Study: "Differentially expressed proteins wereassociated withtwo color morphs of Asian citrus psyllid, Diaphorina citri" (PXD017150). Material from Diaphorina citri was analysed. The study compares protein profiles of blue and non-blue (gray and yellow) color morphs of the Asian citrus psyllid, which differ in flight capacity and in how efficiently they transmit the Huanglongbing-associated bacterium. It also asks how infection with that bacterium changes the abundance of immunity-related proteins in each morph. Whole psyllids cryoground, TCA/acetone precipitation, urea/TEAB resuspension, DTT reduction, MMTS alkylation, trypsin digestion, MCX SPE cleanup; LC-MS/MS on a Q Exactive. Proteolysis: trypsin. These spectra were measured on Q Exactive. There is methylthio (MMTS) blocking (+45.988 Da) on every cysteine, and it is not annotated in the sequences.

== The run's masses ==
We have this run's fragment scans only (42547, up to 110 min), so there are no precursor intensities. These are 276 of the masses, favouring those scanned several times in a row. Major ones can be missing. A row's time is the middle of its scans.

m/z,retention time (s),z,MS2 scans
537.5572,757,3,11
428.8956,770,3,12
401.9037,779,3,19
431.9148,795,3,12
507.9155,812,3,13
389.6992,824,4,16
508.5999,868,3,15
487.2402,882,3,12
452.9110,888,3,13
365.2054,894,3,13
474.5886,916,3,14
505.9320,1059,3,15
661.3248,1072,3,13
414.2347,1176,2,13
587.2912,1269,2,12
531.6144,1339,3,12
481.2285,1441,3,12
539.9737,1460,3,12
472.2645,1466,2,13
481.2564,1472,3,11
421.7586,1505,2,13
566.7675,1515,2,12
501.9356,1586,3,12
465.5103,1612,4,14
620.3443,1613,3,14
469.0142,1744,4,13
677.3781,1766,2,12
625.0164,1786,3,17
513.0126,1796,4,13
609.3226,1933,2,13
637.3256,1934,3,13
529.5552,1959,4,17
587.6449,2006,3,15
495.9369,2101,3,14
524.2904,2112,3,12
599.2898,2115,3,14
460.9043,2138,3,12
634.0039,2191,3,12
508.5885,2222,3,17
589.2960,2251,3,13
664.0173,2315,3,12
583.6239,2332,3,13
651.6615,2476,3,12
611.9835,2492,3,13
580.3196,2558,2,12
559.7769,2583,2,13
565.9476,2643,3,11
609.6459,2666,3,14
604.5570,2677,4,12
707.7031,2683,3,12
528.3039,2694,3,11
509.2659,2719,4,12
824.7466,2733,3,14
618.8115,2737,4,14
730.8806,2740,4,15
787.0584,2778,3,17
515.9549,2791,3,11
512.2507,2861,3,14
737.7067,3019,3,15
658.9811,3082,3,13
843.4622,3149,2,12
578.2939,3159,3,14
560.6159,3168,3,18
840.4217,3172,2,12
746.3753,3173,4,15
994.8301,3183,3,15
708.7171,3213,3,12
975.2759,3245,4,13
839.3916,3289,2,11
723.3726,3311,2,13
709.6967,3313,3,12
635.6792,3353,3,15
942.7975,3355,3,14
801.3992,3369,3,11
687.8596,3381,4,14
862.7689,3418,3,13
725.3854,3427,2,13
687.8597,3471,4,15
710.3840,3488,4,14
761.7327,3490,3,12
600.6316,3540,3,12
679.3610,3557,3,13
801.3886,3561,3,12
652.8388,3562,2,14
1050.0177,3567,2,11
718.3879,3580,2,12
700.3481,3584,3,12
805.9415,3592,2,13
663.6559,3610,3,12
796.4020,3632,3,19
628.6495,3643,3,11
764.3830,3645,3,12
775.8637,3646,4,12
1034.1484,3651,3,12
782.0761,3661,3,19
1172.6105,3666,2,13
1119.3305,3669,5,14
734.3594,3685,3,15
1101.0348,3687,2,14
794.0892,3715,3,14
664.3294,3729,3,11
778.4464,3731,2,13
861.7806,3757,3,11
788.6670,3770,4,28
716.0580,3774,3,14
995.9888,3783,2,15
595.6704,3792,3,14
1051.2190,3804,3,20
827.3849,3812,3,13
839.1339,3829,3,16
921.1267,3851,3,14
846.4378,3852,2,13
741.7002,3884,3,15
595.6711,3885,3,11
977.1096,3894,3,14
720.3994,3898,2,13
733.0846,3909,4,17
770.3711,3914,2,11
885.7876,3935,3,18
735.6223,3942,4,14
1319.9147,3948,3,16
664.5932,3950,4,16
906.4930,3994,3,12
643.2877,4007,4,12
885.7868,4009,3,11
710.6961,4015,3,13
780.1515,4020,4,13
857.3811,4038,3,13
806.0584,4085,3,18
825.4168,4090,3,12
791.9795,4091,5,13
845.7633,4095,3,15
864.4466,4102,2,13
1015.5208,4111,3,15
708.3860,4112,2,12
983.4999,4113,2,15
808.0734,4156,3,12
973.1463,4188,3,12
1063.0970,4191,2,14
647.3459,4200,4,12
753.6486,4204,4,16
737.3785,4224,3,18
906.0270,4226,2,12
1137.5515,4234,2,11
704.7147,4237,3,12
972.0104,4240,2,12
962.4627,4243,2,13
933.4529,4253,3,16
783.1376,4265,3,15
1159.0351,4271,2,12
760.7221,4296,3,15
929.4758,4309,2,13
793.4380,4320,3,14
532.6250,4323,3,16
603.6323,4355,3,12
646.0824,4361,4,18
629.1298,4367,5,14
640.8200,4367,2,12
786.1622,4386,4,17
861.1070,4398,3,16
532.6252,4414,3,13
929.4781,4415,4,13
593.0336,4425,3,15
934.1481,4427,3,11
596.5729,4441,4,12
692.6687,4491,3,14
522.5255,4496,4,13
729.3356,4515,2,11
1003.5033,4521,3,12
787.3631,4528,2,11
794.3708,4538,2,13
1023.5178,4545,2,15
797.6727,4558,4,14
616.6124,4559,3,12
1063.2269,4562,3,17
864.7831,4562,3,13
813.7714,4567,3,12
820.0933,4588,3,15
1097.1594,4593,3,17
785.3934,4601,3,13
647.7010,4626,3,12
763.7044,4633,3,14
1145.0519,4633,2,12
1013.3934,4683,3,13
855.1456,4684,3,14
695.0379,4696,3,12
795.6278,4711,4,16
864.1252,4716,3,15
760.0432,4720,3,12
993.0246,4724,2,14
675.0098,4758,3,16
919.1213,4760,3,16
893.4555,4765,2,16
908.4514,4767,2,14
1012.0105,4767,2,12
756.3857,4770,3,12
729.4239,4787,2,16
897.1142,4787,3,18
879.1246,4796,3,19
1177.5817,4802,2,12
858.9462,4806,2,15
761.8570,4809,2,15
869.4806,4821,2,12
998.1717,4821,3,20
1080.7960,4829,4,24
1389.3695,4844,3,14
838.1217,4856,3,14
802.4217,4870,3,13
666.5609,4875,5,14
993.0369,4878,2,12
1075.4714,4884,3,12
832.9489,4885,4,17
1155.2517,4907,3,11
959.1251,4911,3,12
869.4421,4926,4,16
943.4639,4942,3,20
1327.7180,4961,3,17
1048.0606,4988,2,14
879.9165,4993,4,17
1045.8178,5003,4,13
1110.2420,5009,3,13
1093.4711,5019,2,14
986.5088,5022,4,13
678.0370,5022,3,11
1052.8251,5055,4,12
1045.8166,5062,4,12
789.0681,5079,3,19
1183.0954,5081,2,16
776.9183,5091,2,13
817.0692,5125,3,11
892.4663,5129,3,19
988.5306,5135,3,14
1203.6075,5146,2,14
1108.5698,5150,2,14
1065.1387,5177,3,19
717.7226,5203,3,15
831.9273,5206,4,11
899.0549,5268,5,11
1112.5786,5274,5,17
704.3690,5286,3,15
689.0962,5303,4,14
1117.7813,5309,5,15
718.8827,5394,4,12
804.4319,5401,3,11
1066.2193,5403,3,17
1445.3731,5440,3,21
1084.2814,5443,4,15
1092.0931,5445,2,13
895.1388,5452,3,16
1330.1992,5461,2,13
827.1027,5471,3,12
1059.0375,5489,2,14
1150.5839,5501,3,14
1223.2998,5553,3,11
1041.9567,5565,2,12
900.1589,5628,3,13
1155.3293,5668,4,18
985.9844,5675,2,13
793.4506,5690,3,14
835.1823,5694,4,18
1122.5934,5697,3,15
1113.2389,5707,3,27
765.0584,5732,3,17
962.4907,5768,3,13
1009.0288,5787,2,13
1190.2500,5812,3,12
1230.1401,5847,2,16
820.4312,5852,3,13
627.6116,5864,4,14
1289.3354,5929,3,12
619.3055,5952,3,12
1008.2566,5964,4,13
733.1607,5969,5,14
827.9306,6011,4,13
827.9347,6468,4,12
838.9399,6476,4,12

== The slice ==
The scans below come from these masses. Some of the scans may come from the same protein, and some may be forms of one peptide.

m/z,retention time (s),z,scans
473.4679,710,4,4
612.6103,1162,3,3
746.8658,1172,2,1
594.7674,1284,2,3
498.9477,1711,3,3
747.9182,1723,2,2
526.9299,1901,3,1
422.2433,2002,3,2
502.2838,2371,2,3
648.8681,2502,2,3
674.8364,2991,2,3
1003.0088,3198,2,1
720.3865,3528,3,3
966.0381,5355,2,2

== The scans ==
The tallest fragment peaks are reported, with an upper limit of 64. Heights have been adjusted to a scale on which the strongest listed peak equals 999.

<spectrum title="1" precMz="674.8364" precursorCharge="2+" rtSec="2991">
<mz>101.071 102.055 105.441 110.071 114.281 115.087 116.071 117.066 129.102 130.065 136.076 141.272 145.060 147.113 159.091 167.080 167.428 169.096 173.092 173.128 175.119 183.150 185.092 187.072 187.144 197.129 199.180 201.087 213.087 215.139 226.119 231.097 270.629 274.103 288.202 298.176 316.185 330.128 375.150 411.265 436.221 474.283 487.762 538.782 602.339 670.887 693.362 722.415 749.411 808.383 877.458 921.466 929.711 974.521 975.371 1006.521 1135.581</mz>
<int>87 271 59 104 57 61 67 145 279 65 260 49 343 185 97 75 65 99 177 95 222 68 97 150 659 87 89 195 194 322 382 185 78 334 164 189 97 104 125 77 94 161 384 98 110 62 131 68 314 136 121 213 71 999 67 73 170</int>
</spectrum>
Matched peaks: {"y1 +R": 175.119, "y2 +L": 288.202, "y3 +W": 474.283, "y4 +Q": 602.339, "y5 +F": 749.411, "y6 +Q": 877.458, "y7 +P": 974.521, "y7²⁺": 487.762, "b2 +SG": 145.060, "b3 +E": 274.103, "b4 +T": 375.150, "a2": 117.066, "Imm-Q": 101.071, "Imm-E": 102.055, "Imm-W": 159.091}
Ranked matches:
#1 SGETPQFQWLR | high, 99%
Protein: LOW QUALITY PROTEIN: obscurin-like (LOC103507575, A0A3Q0IPJ2)
Looks chimeric with: TLTIIDSGIGMTK/2 at m/z 675.37, with y1 147.113, b2 215.139, b3 316.185, y4 436.221, y7 693.362, y8 808.383, y9 921.466

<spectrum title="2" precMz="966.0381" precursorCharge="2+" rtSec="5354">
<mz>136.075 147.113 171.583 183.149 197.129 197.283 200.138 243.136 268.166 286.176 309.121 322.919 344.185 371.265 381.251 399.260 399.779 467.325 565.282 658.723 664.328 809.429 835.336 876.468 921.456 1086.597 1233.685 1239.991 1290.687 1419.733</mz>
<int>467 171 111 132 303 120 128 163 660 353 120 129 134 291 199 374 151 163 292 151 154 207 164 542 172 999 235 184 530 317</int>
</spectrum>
Matched peaks: {"y1 +K": 147.113, "y4 +TWM": 565.282, "y7 +PTI": 876.468, "y9 +PI": 1086.597, "y10 +F": 1233.685, "y11 +G": 1290.687, "y12 +E": 1419.733, "b3 +LTA": 286.176, "b4 +L": 399.260, "b2-H2O": 197.129, "b3-H2O": 268.166, "b4-H2O": 381.251, "a4": 371.265, "internal IE": 243.136}
Ranked matches:
#1 LTALIEGFPIPTITWMK | high, 99%
Protein: LOW QUALITY PROTEIN: obscurin-like (LOC103507575, A0A3Q0IPJ2)

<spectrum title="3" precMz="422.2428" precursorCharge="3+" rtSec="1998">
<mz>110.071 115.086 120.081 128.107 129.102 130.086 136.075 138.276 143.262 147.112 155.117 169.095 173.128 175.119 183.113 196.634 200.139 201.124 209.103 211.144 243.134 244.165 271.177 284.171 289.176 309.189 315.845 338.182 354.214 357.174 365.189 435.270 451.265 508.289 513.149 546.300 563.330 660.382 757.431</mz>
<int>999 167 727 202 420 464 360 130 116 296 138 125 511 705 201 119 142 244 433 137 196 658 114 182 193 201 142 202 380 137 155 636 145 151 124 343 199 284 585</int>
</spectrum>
Matched peaks: {"y1 +R": 175.119, "y3 +FL": 435.270, "y4 +Q": 563.330, "y5 +P": 660.382, "y6 +P": 757.431, "b2 +VT": 201.124, "b5 +VHA": 508.289, "y2-NH3": 271.177, "y4-NH3": 546.300, "b2-H2O": 183.113, "a2": 173.128, "internal AP": 169.095, "internal HA": 209.103, "internal TVH": 338.182, "Imm-H": 110.071, "Imm-F": 120.081}
Ranked matches:
#1 VTVHAPPQFLR | high, 99%
Protein: LOW QUALITY PROTEIN: obscurin-like (LOC103507575, A0A3Q0IPJ2)

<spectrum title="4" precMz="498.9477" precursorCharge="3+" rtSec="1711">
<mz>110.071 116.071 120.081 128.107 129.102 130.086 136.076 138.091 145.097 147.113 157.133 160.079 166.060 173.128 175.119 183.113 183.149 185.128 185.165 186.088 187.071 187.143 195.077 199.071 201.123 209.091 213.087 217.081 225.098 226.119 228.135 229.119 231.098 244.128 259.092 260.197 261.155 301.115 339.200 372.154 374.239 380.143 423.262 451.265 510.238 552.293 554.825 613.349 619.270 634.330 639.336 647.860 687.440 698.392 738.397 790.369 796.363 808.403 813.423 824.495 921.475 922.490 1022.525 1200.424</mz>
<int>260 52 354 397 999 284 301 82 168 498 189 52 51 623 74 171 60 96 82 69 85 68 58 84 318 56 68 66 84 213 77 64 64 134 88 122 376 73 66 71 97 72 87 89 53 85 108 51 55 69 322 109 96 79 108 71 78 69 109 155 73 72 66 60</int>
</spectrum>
Matched peaks: {"y1 +K": 147.113, "y2 +N": 261.155, "y3 +I": 374.239, "y6 +SLI": 687.440, "y7 +H": 824.495, "y10²⁺ +GQV": 554.825, "y12²⁺ +AD": 647.860, "b2 +VT": 201.123, "b8": 808.403, "y1-H2O": 129.102, "y1-NH3": 130.086, "y2-NH3": 244.128, "b2-H2O": 183.113, "b11-H2O²⁺": 552.293, "a2": 173.128, "internal GQ": 186.088, "internal AD": 187.071, "internal HS": 225.098, "internal QV": 228.135, "internal DGQ": 301.115, "internal ADGQ": 372.154, "internal HSLI": 451.265, "Imm-H": 110.071}
Ranked matches:
#1 VTADGQVHSLIINK | high, 99%
Protein: LOW QUALITY PROTEIN: obscurin-like (LOC103507575, A0A3Q0IPJ2)

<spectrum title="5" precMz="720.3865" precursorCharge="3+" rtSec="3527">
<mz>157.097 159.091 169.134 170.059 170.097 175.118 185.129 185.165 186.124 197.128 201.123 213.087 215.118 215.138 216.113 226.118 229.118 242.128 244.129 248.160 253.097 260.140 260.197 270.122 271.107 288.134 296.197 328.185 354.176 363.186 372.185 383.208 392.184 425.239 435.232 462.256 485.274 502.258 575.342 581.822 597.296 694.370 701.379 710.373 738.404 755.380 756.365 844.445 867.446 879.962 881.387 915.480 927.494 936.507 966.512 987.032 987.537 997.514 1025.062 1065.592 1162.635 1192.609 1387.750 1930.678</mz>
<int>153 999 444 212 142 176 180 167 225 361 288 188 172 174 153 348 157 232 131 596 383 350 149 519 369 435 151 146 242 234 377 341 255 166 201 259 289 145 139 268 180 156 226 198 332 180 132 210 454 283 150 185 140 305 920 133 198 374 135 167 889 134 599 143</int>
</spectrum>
Matched peaks: {"y2 +TK": 248.160, "y3 +D": 363.186, "y4 +V": 462.256, "y5 +I": 575.342, "y6 +Y": 738.404, "y7 +E": 867.446, "y8 +V": 966.512, "y9 +V": 1065.592, "y10 +P": 1162.635, "y10²⁺": 581.822, "y12 +PQ": 1387.750, "y12²⁺": 694.370, "y15²⁺ +GKD": 844.445, "y16²⁺ +A": 879.962, "y17²⁺ +I": 936.507, "y18²⁺ +T": 987.032, "b2 +WT": 288.134, "b8²⁺": 435.232, "b9 +Q": 997.514, "y17-H2O²⁺": 927.494, "b2-H2O": 270.122, "b3-H2O": 383.208, "b7-NH3": 755.380, "a2": 260.140, "internal PV-CO": 169.134, "internal IA": 185.129, "internal GK": 186.124, "internal PV": 197.128, "internal VE-CO": 201.123, "internal DP": 213.087, "internal TI": 215.138, "internal PQ": 226.118, "internal VE": 229.118, "internal KD": 244.129, "internal PVV": 296.197, "internal VVE": 328.185, "internal AGKD": 372.185, "internal VEY": 392.184, "internal PVVE": 425.239, "Imm-W": 159.091, "y18²⁺ M+1": 987.537}
Ranked matches:
#1 WTIAGKDPQPVVEYIVDTK | high, 99%
Protein: LOW QUALITY PROTEIN: obscurin-like (LOC103507575, A0A3Q0IPJ2)

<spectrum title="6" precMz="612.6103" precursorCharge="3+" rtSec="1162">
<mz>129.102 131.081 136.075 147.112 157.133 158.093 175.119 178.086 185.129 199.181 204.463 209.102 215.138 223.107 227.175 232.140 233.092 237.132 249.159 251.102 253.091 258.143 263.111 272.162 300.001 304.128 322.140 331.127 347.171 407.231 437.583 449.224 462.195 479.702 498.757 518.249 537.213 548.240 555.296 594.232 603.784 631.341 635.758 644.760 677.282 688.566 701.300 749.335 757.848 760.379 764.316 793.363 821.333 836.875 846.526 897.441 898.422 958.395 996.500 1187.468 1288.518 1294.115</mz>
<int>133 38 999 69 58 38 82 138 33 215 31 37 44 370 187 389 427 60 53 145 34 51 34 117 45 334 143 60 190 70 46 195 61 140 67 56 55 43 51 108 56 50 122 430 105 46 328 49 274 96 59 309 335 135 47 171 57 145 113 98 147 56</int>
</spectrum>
Matched peaks: {"y1 +R": 175.119, "y2 +G": 232.140, "y3 +D": 347.171, "y4 +D": 462.195, "y6 +SQ": 677.282, "y7 +S": 764.316, "y8 +G": 821.333, "y9 +H": 958.395, "y9²⁺": 479.702, "y10²⁺ +D": 537.213, "y11 +N": 1187.468, "y11²⁺": 594.232, "y12 +T": 1288.518, "y12²⁺": 644.760, "y13²⁺ +I": 701.300, "y14²⁺ +L": 757.848, "y15²⁺ +A": 793.363, "y16²⁺ +S": 836.875, "b2 +YS": 251.102, "b3 +A": 322.140, "y1-NH3": 158.093, "y12-H2O²⁺": 635.758, "y14-NH3²⁺": 749.335, "b2-H2O": 233.092, "b3-H2O": 304.128, "b6-H2O": 631.341, "a2": 223.107, "internal AL-CO": 157.133, "internal AL": 185.129, "internal LI-CO": 199.181, "internal IT": 215.138, "internal LI": 227.175, "internal DH": 253.091, "internal SAL": 272.162, "internal TND": 331.127, "Imm-Y": 136.075}
Ranked matches:
#1 YSALITNDHGSSQDDGR | high, 99%
Protein: LOW QUALITY PROTEIN: obscurin-like (LOC103507575, A0A3Q0IPJ2)

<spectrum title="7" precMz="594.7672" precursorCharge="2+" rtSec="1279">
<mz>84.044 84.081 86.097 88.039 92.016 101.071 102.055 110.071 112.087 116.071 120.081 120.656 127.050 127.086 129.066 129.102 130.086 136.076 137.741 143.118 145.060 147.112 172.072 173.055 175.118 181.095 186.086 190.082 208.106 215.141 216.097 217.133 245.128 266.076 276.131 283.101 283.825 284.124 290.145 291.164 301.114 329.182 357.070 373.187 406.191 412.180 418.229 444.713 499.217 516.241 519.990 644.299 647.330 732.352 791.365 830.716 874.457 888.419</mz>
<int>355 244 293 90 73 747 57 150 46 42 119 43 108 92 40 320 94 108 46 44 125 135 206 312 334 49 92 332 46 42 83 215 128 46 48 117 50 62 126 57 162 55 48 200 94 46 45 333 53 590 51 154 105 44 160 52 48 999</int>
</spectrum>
Matched peaks: {"y1 +R": 175.118, "y2 +D": 290.145, "y4 +PE": 516.241, "y5 +Q": 644.299, "y6 +F": 791.365, "y7 +P": 888.419, "y7²⁺": 444.713, "b2 +DG": 173.055, "b3 +Q": 301.114, "y4-NH3": 499.217, "b3-H2O": 283.101, "a1": 88.039, "a2": 145.060, "internal GQ": 186.086, "internal PF-CO": 217.133, "internal PF": 245.128, "internal QPF": 373.187, "Imm-E-H2O": 84.044, "Imm-Q": 101.071, "Imm-E": 102.055, "Imm-R-NH3": 112.087, "Imm-F": 120.081}
Ranked matches:
#1 DGQPFQPEDR | high, 99%
Protein: LOW QUALITY PROTEIN: obscurin-like (LOC103507575, A0A3Q0IPJ2)

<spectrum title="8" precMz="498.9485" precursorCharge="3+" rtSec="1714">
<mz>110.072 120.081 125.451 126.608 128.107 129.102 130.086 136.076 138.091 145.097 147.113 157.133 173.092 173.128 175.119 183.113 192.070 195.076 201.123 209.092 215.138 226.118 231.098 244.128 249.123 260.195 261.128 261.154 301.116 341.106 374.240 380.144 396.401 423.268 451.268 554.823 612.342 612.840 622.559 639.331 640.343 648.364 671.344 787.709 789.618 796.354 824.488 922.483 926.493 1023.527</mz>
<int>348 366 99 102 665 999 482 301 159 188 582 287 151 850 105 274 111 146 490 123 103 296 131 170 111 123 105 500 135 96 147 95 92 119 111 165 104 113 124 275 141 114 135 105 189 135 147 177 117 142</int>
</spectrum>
The same precursor as scan 4 and at about the same time. The peaks in common include that scan's b2, y1, y2, y3, y7 and y10²⁺.
Matched peaks: {"y1 +K": 147.113, "y2 +N": 261.154, "y3 +I": 374.240, "y7": 824.488, "y10²⁺ +GQV": 554.823, "y11²⁺ +D": 612.342, "b2 +VT": 201.123, "b7": 671.344, "y1-H2O": 129.102, "y1-NH3": 130.086, "y2-NH3": 244.128, "b2-H2O": 183.113, "a2": 173.128, "internal DGQ": 301.116, "internal HSLI": 451.268, "Imm-H": 110.072, "y11²⁺ M+1": 612.840}
Ranked matches:
#1 VTADGQVHSLIINK | high, 99%
Protein: LOW QUALITY PROTEIN: obscurin-like (LOC103507575, A0A3Q0IPJ2)

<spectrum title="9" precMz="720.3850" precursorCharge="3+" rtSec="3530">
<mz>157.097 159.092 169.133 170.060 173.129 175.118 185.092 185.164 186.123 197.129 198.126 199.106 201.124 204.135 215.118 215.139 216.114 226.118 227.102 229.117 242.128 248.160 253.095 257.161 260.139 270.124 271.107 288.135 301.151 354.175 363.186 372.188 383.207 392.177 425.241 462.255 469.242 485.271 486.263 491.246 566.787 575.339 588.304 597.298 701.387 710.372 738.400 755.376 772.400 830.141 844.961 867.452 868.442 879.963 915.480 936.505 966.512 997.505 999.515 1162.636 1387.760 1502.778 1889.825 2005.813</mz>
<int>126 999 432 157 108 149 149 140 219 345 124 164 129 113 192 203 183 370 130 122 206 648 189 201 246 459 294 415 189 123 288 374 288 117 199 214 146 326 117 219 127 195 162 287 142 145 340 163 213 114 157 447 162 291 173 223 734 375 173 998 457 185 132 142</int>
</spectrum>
The same precursor as scan 5 and at about the same time. The peaks in common include that scan's y5, y6, y7, y8, y10, y12, y16²⁺ and y17²⁺.
Matched peaks: {"y2 +TK": 248.160, "y3 +D": 363.186, "y4 +V": 462.255, "y5 +I": 575.339, "y6 +Y": 738.400, "y7 +E": 867.452, "y8 +V": 966.512, "y10 +PV": 1162.636, "y12 +PQ": 1387.760, "y13 +D": 1502.778, "y16²⁺ +AGK": 879.963, "y17²⁺ +I": 936.505, "b2 +WT": 288.135, "b7": 772.400, "b9 +PQ": 997.505, "b2-H2O": 270.124, "b3-H2O": 383.207, "b7-NH3": 755.376, "b11-H2O²⁺": 588.304, "a2": 260.139, "internal PV-CO": 169.133, "internal GK": 186.123, "internal PV": 197.129, "internal VE-CO": 201.124, "internal TI": 215.139, "internal PQ": 226.118, "internal VE": 229.117, "internal AGK": 257.161, "internal GKD": 301.151, "internal AGKD": 372.188, "internal PVVE": 425.241, "internal KDPQ": 469.242, "internal VVEY": 491.246, "internal PVVEYI": 701.387, "Imm-W": 159.092}
Ranked matches:
#1 WTIAGKDPQPVVEYIVDTK | high, 99%
Protein: LOW QUALITY PROTEIN: obscurin-like (LOC103507575, A0A3Q0IPJ2)

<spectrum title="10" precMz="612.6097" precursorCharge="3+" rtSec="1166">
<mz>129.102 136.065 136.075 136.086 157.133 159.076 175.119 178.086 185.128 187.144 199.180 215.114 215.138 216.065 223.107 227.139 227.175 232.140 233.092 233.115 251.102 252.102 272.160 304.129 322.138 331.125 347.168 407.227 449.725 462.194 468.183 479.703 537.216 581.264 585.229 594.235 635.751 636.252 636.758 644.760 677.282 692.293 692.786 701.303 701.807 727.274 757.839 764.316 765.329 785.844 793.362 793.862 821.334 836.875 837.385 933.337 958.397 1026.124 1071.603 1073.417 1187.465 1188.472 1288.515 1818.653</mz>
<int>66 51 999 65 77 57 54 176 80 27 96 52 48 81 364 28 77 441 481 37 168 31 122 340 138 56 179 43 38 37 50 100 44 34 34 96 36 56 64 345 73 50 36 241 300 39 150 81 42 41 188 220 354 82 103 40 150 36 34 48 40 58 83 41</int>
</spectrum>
The same precursor as scan 6 and at about the same time. The peaks in common include that scan's y11, y11²⁺, y12, y12²⁺, y13²⁺, y14²⁺, y15²⁺ and y16²⁺.
Matched peaks: {"y1 +R": 175.119, "y2 +G": 232.140, "y3 +D": 347.168, "y4 +D": 462.194, "y6 +SQ": 677.282, "y7 +S": 764.316, "y8 +G": 821.334, "y9 +H": 958.397, "y9²⁺": 479.703, "y10 +D": 1073.417, "y10²⁺": 537.216, "y11 +N": 1187.465, "y11²⁺": 594.235, "y12 +T": 1288.515, "y12²⁺": 644.760, "y13²⁺ +I": 701.303, "y14²⁺ +L": 757.839, "y15²⁺ +A": 793.362, "y16²⁺ +S": 836.875, "b2 +YS": 251.102, "b3 +A": 322.138, "y2-NH3": 215.114, "y11-H2O²⁺": 585.229, "y12-H2O²⁺": 635.751, "y12-NH3²⁺": 636.252, "y13-H2O²⁺": 692.293, "y13-NH3²⁺": 692.786, "b2-H2O": 233.092, "b3-H2O": 304.129, "a2": 223.107, "internal AL-CO": 157.133, "internal SA": 159.076, "internal AL": 185.128, "internal IT-CO": 187.144, "internal LI-CO": 199.180, "internal IT": 215.138, "internal LI": 227.175, "internal SAL": 272.160, "internal TND": 331.125, "internal TNDH": 468.183, "Imm-Y": 136.075, "y12-NH3²⁺ M+1": 636.758, "y13²⁺ M+1": 701.807, "y15²⁺ M+1": 793.862, "y11 M+1": 1188.472}
Ranked matches:
#1 YSALITNDHGSSQDDGR | high, 99%
Protein: LOW QUALITY PROTEIN: obscurin-like (LOC103507575, A0A3Q0IPJ2)

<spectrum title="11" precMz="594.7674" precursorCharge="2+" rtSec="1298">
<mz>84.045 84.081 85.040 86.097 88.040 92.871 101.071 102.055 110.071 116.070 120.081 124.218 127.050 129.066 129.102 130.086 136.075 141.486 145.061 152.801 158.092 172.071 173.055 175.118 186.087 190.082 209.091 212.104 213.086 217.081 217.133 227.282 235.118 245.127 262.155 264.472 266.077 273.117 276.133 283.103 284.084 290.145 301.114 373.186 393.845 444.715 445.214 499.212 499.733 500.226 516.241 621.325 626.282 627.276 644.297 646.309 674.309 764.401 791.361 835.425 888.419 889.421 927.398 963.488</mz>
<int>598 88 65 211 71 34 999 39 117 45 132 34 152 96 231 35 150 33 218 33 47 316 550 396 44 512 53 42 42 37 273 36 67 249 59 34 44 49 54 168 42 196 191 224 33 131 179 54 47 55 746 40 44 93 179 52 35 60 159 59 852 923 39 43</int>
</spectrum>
Same precursor as scan 7 and at about the same time. Shared peaks include that scan's b3, y1, y2, y4, y5, y6, y7 and y7²⁺.
Matched peaks: {"y1 +R": 175.118, "y2 +D": 290.145, "y4 +PE": 516.241, "y5 +Q": 644.297, "y6 +F": 791.361, "y7 +P": 888.419, "y7²⁺": 444.715, "b2 +DG": 173.055, "b3 +Q": 301.114, "y1-NH3": 158.092, "y4-NH3": 499.212, "y5-H2O": 626.282, "y5-NH3": 627.276, "y8-H2O²⁺": 499.733, "y8-NH3²⁺": 500.226, "b3-H2O": 283.103, "b3-NH3": 284.084, "a1": 88.040, "a2": 145.061, "a3": 273.117, "internal GQ": 186.087, "internal PF-CO": 217.133, "internal PF": 245.127, "internal FQ": 276.133, "internal QPF": 373.186, "Imm-E-H2O": 84.045, "Imm-Q": 101.071, "Imm-E": 102.055, "Imm-F": 120.081, "y7 M+1": 889.421}
Ranked matches:
#1 DGQPFQPEDR | high, 99%
Protein: LOW QUALITY PROTEIN: obscurin-like (LOC103507575, A0A3Q0IPJ2)

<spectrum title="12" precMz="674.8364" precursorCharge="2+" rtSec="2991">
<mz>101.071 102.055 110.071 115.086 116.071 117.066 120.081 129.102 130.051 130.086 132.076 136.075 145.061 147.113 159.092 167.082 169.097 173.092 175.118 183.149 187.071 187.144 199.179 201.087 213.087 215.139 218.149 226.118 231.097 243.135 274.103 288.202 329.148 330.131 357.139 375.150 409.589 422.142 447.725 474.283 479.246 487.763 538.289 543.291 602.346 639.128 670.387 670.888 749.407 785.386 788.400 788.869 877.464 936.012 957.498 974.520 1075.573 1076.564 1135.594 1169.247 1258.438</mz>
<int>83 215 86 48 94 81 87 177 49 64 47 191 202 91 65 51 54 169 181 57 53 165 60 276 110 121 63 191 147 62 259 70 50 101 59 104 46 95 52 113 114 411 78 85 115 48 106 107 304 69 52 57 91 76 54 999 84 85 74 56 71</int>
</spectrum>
Same precursor as scan 1 and at about the same time. The peaks in common include that scan's y1, y2, y3, y4, y5, y6, y7 and y7²⁺.
Matched peaks: {"y1 +R": 175.118, "y2 +L": 288.202, "y3 +W": 474.283, "y4 +Q": 602.346, "y5 +F": 749.407, "y6 +Q": 877.464, "y7 +P": 974.520, "y7²⁺": 487.763, "y8 +T": 1075.573, "y8²⁺": 538.289, "b2 +SG": 145.061, "b3 +E": 274.103, "b4 +T": 375.150, "y7-NH3": 957.498, "y7-NH3²⁺": 479.246, "b4-H2O": 357.139, "a2": 117.066, "internal GE": 187.071, "internal ET-H2O": 213.087, "internal PQ": 226.118, "internal ET": 231.097, "Imm-Q": 101.071, "Imm-E": 102.055, "Imm-F": 120.081, "Imm-W": 159.092}
Ranked matches:
#1 SGETPQFQWLR | high, 99%
Protein: LOW QUALITY PROTEIN: obscurin-like (LOC103507575, A0A3Q0IPJ2)

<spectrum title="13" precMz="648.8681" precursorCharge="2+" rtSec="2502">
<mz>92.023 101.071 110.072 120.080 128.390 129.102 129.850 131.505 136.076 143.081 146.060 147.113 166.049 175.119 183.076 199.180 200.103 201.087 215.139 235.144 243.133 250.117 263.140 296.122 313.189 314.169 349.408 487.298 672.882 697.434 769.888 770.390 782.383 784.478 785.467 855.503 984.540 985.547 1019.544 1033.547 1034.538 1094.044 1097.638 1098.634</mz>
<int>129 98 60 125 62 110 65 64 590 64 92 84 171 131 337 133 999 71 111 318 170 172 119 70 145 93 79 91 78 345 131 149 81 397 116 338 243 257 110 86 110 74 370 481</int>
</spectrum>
Matched peaks: {"y1 +R": 175.119, "y4 +AQL": 487.298, "y6 +PL": 697.434, "y8 +AS": 855.503, "y9 +E": 984.540, "y10 +L": 1097.638, "b2 +AQ": 200.103, "b3 +L": 313.189, "b2-NH3": 183.076, "internal EA": 201.087, "internal LE-CO": 215.139, "internal LE": 243.133, "internal LEA": 314.169, "Imm-Q": 101.071, "y9 M+1": 985.547, "y10 M+1": 1098.634}
Ranked matches:
#1 AQLEASPLAQLR | high, 99%
Protein: LOW QUALITY PROTEIN: obscurin-like (LOC103507575, A0A3Q0IPJ2)

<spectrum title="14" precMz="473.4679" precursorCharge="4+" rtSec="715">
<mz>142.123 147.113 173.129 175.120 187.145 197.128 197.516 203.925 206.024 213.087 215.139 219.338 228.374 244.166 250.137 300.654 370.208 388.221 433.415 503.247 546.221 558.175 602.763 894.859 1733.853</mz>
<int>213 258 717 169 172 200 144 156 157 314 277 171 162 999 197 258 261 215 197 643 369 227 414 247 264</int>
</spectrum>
Matched peaks: {"y1 +K": 147.113, "y2 +P": 244.166, "y4 +GS": 388.221, "y5 +D": 503.247, "y6²⁺ +P": 300.654, "b2 +LT": 215.139, "b10²⁺": 602.763, "y4-H2O": 370.208, "b2-H2O": 197.128, "a2": 187.145, "internal PD": 213.087}
Ranked matches:
#1 LTVEHDHQEDSPDGSPK | fairly high, 90%
Protein: LOW QUALITY PROTEIN: obscurin-like (LOC103507575, A0A3Q0IPJ2)

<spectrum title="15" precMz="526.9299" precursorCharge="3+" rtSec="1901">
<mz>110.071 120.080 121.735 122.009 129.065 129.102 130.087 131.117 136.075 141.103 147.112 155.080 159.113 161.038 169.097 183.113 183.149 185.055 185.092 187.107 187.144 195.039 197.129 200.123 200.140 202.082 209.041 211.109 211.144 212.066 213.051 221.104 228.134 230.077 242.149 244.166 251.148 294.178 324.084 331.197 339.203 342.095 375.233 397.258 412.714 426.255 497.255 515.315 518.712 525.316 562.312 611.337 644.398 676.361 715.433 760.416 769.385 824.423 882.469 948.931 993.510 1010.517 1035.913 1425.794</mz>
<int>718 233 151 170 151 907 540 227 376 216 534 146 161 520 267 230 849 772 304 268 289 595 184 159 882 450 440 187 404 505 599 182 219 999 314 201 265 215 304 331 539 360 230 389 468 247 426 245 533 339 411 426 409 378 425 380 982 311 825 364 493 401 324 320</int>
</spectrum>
Matched peaks: {"y1 +K": 147.112, "y3 +HL": 397.258, "y4 +Q": 525.316, "y6 +DE": 769.385, "y7 +I": 882.469, "y8 +Q": 1010.517, "y9²⁺ +L": 562.312, "b2 +DN": 230.077, "y1-H2O": 129.102, "y1-NH3": 130.087, "y8-NH3": 993.510, "y8-NH3²⁺": 497.255, "b2-H2O": 212.066, "b2-NH3": 213.051, "b3-NH3": 342.095, "a2": 202.082, "internal PLQ": 339.203, "Imm-H": 110.071}
Ranked matches:
#1 DNEPLQIDEQHLK | high, 99%
Protein: LOW QUALITY PROTEIN: obscurin-like (LOC103507575, A0A3Q0IPJ2)

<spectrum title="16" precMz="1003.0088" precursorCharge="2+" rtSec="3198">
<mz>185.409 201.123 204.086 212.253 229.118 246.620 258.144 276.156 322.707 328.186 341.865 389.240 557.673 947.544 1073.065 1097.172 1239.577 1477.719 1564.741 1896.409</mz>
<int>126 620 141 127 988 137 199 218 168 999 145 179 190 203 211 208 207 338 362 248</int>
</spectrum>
Matched peaks: {"y2 +EK": 276.156, "y3 +I": 389.240, "y13": 1477.719, "y14 +S": 1564.741, "b2 +DL": 229.118, "b3 +V": 328.186, "y2-H2O": 258.144, "a2": 201.123}
Ranked matches:
#1 DLVLSYDDSGVHTLTIEK | fairly high, 90%
Protein: LOW QUALITY PROTEIN: obscurin-like (LOC103507575, A0A3Q0IPJ2)

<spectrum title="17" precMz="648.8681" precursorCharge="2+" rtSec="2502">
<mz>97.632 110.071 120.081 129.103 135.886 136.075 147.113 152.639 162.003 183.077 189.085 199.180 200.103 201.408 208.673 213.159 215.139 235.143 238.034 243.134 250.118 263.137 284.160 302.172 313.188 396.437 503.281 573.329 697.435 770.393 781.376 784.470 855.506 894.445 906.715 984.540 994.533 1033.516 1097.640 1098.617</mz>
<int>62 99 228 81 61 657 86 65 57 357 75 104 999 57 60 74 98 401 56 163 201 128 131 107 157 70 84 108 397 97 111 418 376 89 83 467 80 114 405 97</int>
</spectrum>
Same precursor as scan 13 and at about the same time. Recurring here: that scan's b2, b3, y6, y8, y9 and y10.
Matched peaks: {"y6": 697.435, "y7 +S": 784.470, "y8 +A": 855.506, "y9 +E": 984.540, "y10 +L": 1097.640, "b2 +AQ": 200.103, "b3 +L": 313.188, "b2-NH3": 183.077, "internal LE-CO": 215.139, "internal LE": 243.134}
Ranked matches:
#1 AQLEASPLAQLR | fairly high, 90%
Protein: LOW QUALITY PROTEIN: obscurin-like (LOC103507575, A0A3Q0IPJ2)

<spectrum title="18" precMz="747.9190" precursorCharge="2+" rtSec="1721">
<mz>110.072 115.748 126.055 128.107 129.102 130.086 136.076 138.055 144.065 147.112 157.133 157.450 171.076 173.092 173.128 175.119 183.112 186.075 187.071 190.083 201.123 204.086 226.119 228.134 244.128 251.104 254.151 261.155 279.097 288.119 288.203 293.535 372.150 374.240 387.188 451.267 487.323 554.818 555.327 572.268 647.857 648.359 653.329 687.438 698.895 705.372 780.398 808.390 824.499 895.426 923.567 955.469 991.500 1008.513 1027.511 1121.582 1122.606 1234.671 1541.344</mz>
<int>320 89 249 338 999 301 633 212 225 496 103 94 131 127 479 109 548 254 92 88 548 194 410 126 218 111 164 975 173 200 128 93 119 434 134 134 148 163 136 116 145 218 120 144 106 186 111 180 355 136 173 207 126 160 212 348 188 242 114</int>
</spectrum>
Same neutral mass as scan 8, in a different charge state and at about the same time. Shared peaks include that scan's b2, y1, y2, y3 and y7.
Matched peaks: {"y1 +K": 147.112, "y2 +N": 261.155, "y3 +I": 374.240, "y4 +I": 487.323, "y6 +SL": 687.438, "y7 +H": 824.499, "y8 +V": 923.567, "y12²⁺": 647.857, "b2 +VT": 201.123, "b4 +AD": 387.188, "b6 +GQ": 572.268, "b8 +VH": 808.390, "b9 +S": 895.426, "b10 +L": 1008.513, "b11 +I": 1121.582, "b12 +I": 1234.671, "y1-H2O": 129.102, "y1-NH3": 130.086, "y2-NH3": 244.128, "b2-H2O": 183.112, "b3-H2O": 254.151, "b7-H2O": 653.329, "a2": 173.128, "a8": 780.398, "internal TA": 173.092, "internal AD": 187.071, "internal QV": 228.134, "internal TAD": 288.119, "internal ADGQ": 372.150, "internal HSLI": 451.267, "Imm-H": 110.072, "y12²⁺ M+1": 648.359}
Ranked matches:
#1 VTADGQVHSLIINK | high, 99%
Protein: LOW QUALITY PROTEIN: obscurin-like (LOC103507575, A0A3Q0IPJ2)

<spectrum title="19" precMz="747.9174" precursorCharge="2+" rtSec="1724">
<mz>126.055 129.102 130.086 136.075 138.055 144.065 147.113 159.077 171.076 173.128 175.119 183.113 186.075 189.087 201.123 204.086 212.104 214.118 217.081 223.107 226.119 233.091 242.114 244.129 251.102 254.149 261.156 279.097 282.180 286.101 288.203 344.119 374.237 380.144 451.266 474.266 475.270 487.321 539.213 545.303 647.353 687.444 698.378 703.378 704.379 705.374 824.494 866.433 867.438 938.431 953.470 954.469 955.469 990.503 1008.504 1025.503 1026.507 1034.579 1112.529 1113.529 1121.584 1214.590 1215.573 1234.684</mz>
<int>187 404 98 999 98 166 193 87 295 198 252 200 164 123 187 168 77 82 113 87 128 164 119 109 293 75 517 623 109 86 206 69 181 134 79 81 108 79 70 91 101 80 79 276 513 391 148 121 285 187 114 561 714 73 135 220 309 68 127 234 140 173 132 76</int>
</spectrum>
The same neutral mass as scan 4, at another charge and at about the same time. Recurring here: scan 4's b2, y1, y2, y3, y6 and y7.
Matched peaks: {"y1 +K": 147.113, "y2 +N": 261.156, "y3 +I": 374.237, "y4 +I": 487.321, "y6 +SL": 687.444, "y7 +H": 824.494, "y13²⁺": 698.378, "b2 +VT": 201.123, "b10": 1008.504, "b11 +I": 1121.584, "b12 +I": 1234.684, "y1-H2O": 129.102, "y1-NH3": 130.086, "y2-NH3": 244.129, "y9-NH3": 1034.579, "b2-H2O": 183.113, "b3-H2O": 254.149, "b10-H2O": 990.503, "a2": 173.128, "internal HSLI": 451.266}
Ranked matches:
#1 VTADGQVHSLIINK | high, 99%
Protein: LOW QUALITY PROTEIN: obscurin-like (LOC103507575, A0A3Q0IPJ2)

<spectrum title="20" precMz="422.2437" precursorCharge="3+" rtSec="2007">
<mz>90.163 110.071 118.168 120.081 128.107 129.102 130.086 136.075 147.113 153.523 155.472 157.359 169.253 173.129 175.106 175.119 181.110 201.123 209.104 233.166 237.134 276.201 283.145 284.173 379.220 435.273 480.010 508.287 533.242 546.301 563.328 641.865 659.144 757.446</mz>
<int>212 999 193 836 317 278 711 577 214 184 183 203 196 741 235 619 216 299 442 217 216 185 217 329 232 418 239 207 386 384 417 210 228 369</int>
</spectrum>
Same precursor as scan 3 and at about the same time. Recurring here: that scan's b2, b5, y1, y3, y4 and y6.
Matched peaks: {"y1 +R": 175.119, "y3 +FL": 435.273, "y4 +Q": 563.328, "y6 +PP": 757.446, "y6²⁺": 379.220, "b2 +VT": 201.123, "b5 +VHA": 508.287, "y4-NH3": 546.301, "a2": 173.129, "internal HA-CO": 181.110, "internal HA": 209.104, "internal VH": 237.134, "Imm-H": 110.071, "Imm-F": 120.081}
Ranked matches:
#1 VTVHAPPQFLR | high, 99%
Protein: LOW QUALITY PROTEIN: obscurin-like (LOC103507575, A0A3Q0IPJ2)

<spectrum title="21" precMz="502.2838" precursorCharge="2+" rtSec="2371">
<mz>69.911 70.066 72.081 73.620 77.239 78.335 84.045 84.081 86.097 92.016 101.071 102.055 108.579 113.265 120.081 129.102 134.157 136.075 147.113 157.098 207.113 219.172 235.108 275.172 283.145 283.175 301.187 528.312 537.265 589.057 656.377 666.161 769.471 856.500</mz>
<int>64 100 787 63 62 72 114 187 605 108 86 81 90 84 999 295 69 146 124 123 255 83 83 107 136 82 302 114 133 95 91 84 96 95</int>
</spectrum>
Matched peaks: {"y1 +K": 147.113, "y3 +PG": 301.187, "y5 +LN": 528.312, "y6 +Q": 656.377, "y7 +L": 769.471, "y8 +S": 856.500, "b2 +FS": 235.108, "y1-H2O": 129.102, "y3-H2O": 283.175, "a2": 207.113, "Imm-P": 70.066, "Imm-Q-NH3": 84.045, "Imm-K-NH3": 84.081, "Imm-L/I": 86.097, "Imm-Q": 101.071, "Imm-F": 120.081}
Ranked matches:
#1 FSLQLNPGK | high, 99%
Protein: LOW QUALITY PROTEIN: obscurin-like (LOC103507575, A0A3Q0IPJ2)

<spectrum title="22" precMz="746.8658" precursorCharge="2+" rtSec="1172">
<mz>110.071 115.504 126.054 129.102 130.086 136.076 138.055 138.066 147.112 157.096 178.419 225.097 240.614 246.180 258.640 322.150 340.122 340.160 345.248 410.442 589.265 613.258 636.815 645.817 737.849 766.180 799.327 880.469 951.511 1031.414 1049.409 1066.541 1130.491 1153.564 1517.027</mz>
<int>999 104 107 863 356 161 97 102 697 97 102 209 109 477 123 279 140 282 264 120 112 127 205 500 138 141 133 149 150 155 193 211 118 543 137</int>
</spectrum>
Matched peaks: {"y1 +K": 147.112, "y2 +V": 246.180, "y3 +V": 345.248, "y8": 880.469, "y9 +A": 951.511, "y10 +D": 1066.541, "y11 +S": 1153.564, "y12²⁺ +H": 645.817, "b3 +TTH": 340.160, "b6 +SDA": 613.258, "b8 +GE": 799.327, "b10 +YS": 1049.409, "y1-H2O": 129.102, "y1-NH3": 130.086, "y12-H2O²⁺": 636.815, "b3-H2O": 322.150, "b10-H2O": 1031.414, "b11-H2O": 1130.491, "p-H2O²⁺": 737.849, "internal HS": 225.097, "internal HSD": 340.122, "Imm-H": 110.071, "Imm-Y": 136.076}
Ranked matches:
#1 TTHSDAGEYSVVVK | high, 99%
Protein: LOW QUALITY PROTEIN: obscurin-like (LOC103507575, A0A3Q0IPJ2)

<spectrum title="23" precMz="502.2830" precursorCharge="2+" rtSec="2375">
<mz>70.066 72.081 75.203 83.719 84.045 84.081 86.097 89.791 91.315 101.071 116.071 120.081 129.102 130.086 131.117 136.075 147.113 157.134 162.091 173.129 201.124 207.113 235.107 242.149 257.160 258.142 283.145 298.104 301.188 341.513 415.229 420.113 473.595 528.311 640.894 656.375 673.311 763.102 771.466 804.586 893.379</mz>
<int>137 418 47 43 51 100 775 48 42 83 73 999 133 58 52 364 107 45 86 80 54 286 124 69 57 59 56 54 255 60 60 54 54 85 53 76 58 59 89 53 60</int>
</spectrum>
Same precursor as scan 21 and at about the same time. Shared peaks include scan 21's b2, y1, y3, y5 and y6.
Matched peaks: {"y1 +K": 147.113, "y3 +PG": 301.188, "y4 +N": 415.229, "y5 +L": 528.311, "y6 +Q": 656.375, "b2 +FS": 235.107, "y1-H2O": 129.102, "y1-NH3": 130.086, "a2": 207.113, "internal SL-CO": 173.129, "internal SL": 201.124, "internal LQ": 242.149, "Imm-P": 70.066, "Imm-Q-NH3": 84.045, "Imm-K-NH3": 84.081, "Imm-L/I": 86.097, "Imm-Q": 101.071, "Imm-F": 120.081}
Ranked matches:
#1 FSLQLNPGK | high, 99%
Protein: LOW QUALITY PROTEIN: obscurin-like (LOC103507575, A0A3Q0IPJ2)

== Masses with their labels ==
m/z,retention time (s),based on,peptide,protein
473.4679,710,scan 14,LTVEHDHQEDSPDGSPK,LOW QUALITY PROTEIN: obscurin-like (A0A3Q0IPJ2)
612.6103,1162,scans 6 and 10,YSALITNDHGSSQDDGR,LOW QUALITY PROTEIN: obscurin-like (A0A3Q0IPJ2)
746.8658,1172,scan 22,TTHSDAGEYSVVVK,LOW QUALITY PROTEIN: obscurin-like (A0A3Q0IPJ2)
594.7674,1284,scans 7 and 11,DGQPFQPEDR,LOW QUALITY PROTEIN: obscurin-like (A0A3Q0IPJ2)
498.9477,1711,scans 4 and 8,VTADGQVHSLIINK,LOW QUALITY PROTEIN: obscurin-like (A0A3Q0IPJ2)
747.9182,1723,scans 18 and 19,VTADGQVHSLIINK,LOW QUALITY PROTEIN: obscurin-like (A0A3Q0IPJ2)
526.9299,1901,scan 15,DNEPLQIDEQHLK,LOW QUALITY PROTEIN: obscurin-like (A0A3Q0IPJ2)
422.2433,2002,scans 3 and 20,VTVHAPPQFLR,LOW QUALITY PROTEIN: obscurin-like (A0A3Q0IPJ2)
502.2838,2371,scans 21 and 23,FSLQLNPGK,LOW QUALITY PROTEIN: obscurin-like (A0A3Q0IPJ2)
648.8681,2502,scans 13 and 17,AQLEASPLAQLR,LOW QUALITY PROTEIN: obscurin-like (A0A3Q0IPJ2)
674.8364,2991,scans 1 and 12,SGETPQFQWLR,LOW QUALITY PROTEIN: obscurin-like (A0A3Q0IPJ2)
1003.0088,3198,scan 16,DLVLSYDDSGVHTLTIEK,LOW QUALITY PROTEIN: obscurin-like (A0A3Q0IPJ2)
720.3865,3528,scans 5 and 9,WTIAGKDPQPVVEYIVDTK,LOW QUALITY PROTEIN: obscurin-like (A0A3Q0IPJ2)
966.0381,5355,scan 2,LTALIEGFPIPTITWMK,LOW QUALITY PROTEIN: obscurin-like (A0A3Q0IPJ2)

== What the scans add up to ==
- Scans 1, 2, 3, 4, 5, 6, 7, 8, 9, 10, 11, 12, 13, 14, 15, 16, 17, 18, 19, 20, 21, 22 and 23: 13 peptides of LOW QUALITY PROTEIN: obscurin-like (LOC103507575, A0A3Q0IPJ2). These scans cover residues 937-953, 1016-1036, 1091-1108, 1134-1144, 1177-1203, 1212-1228, 3007-3020, 3076-3094, 3892-3903, 3946-3954 and 4002-4018 of its 5659 residues.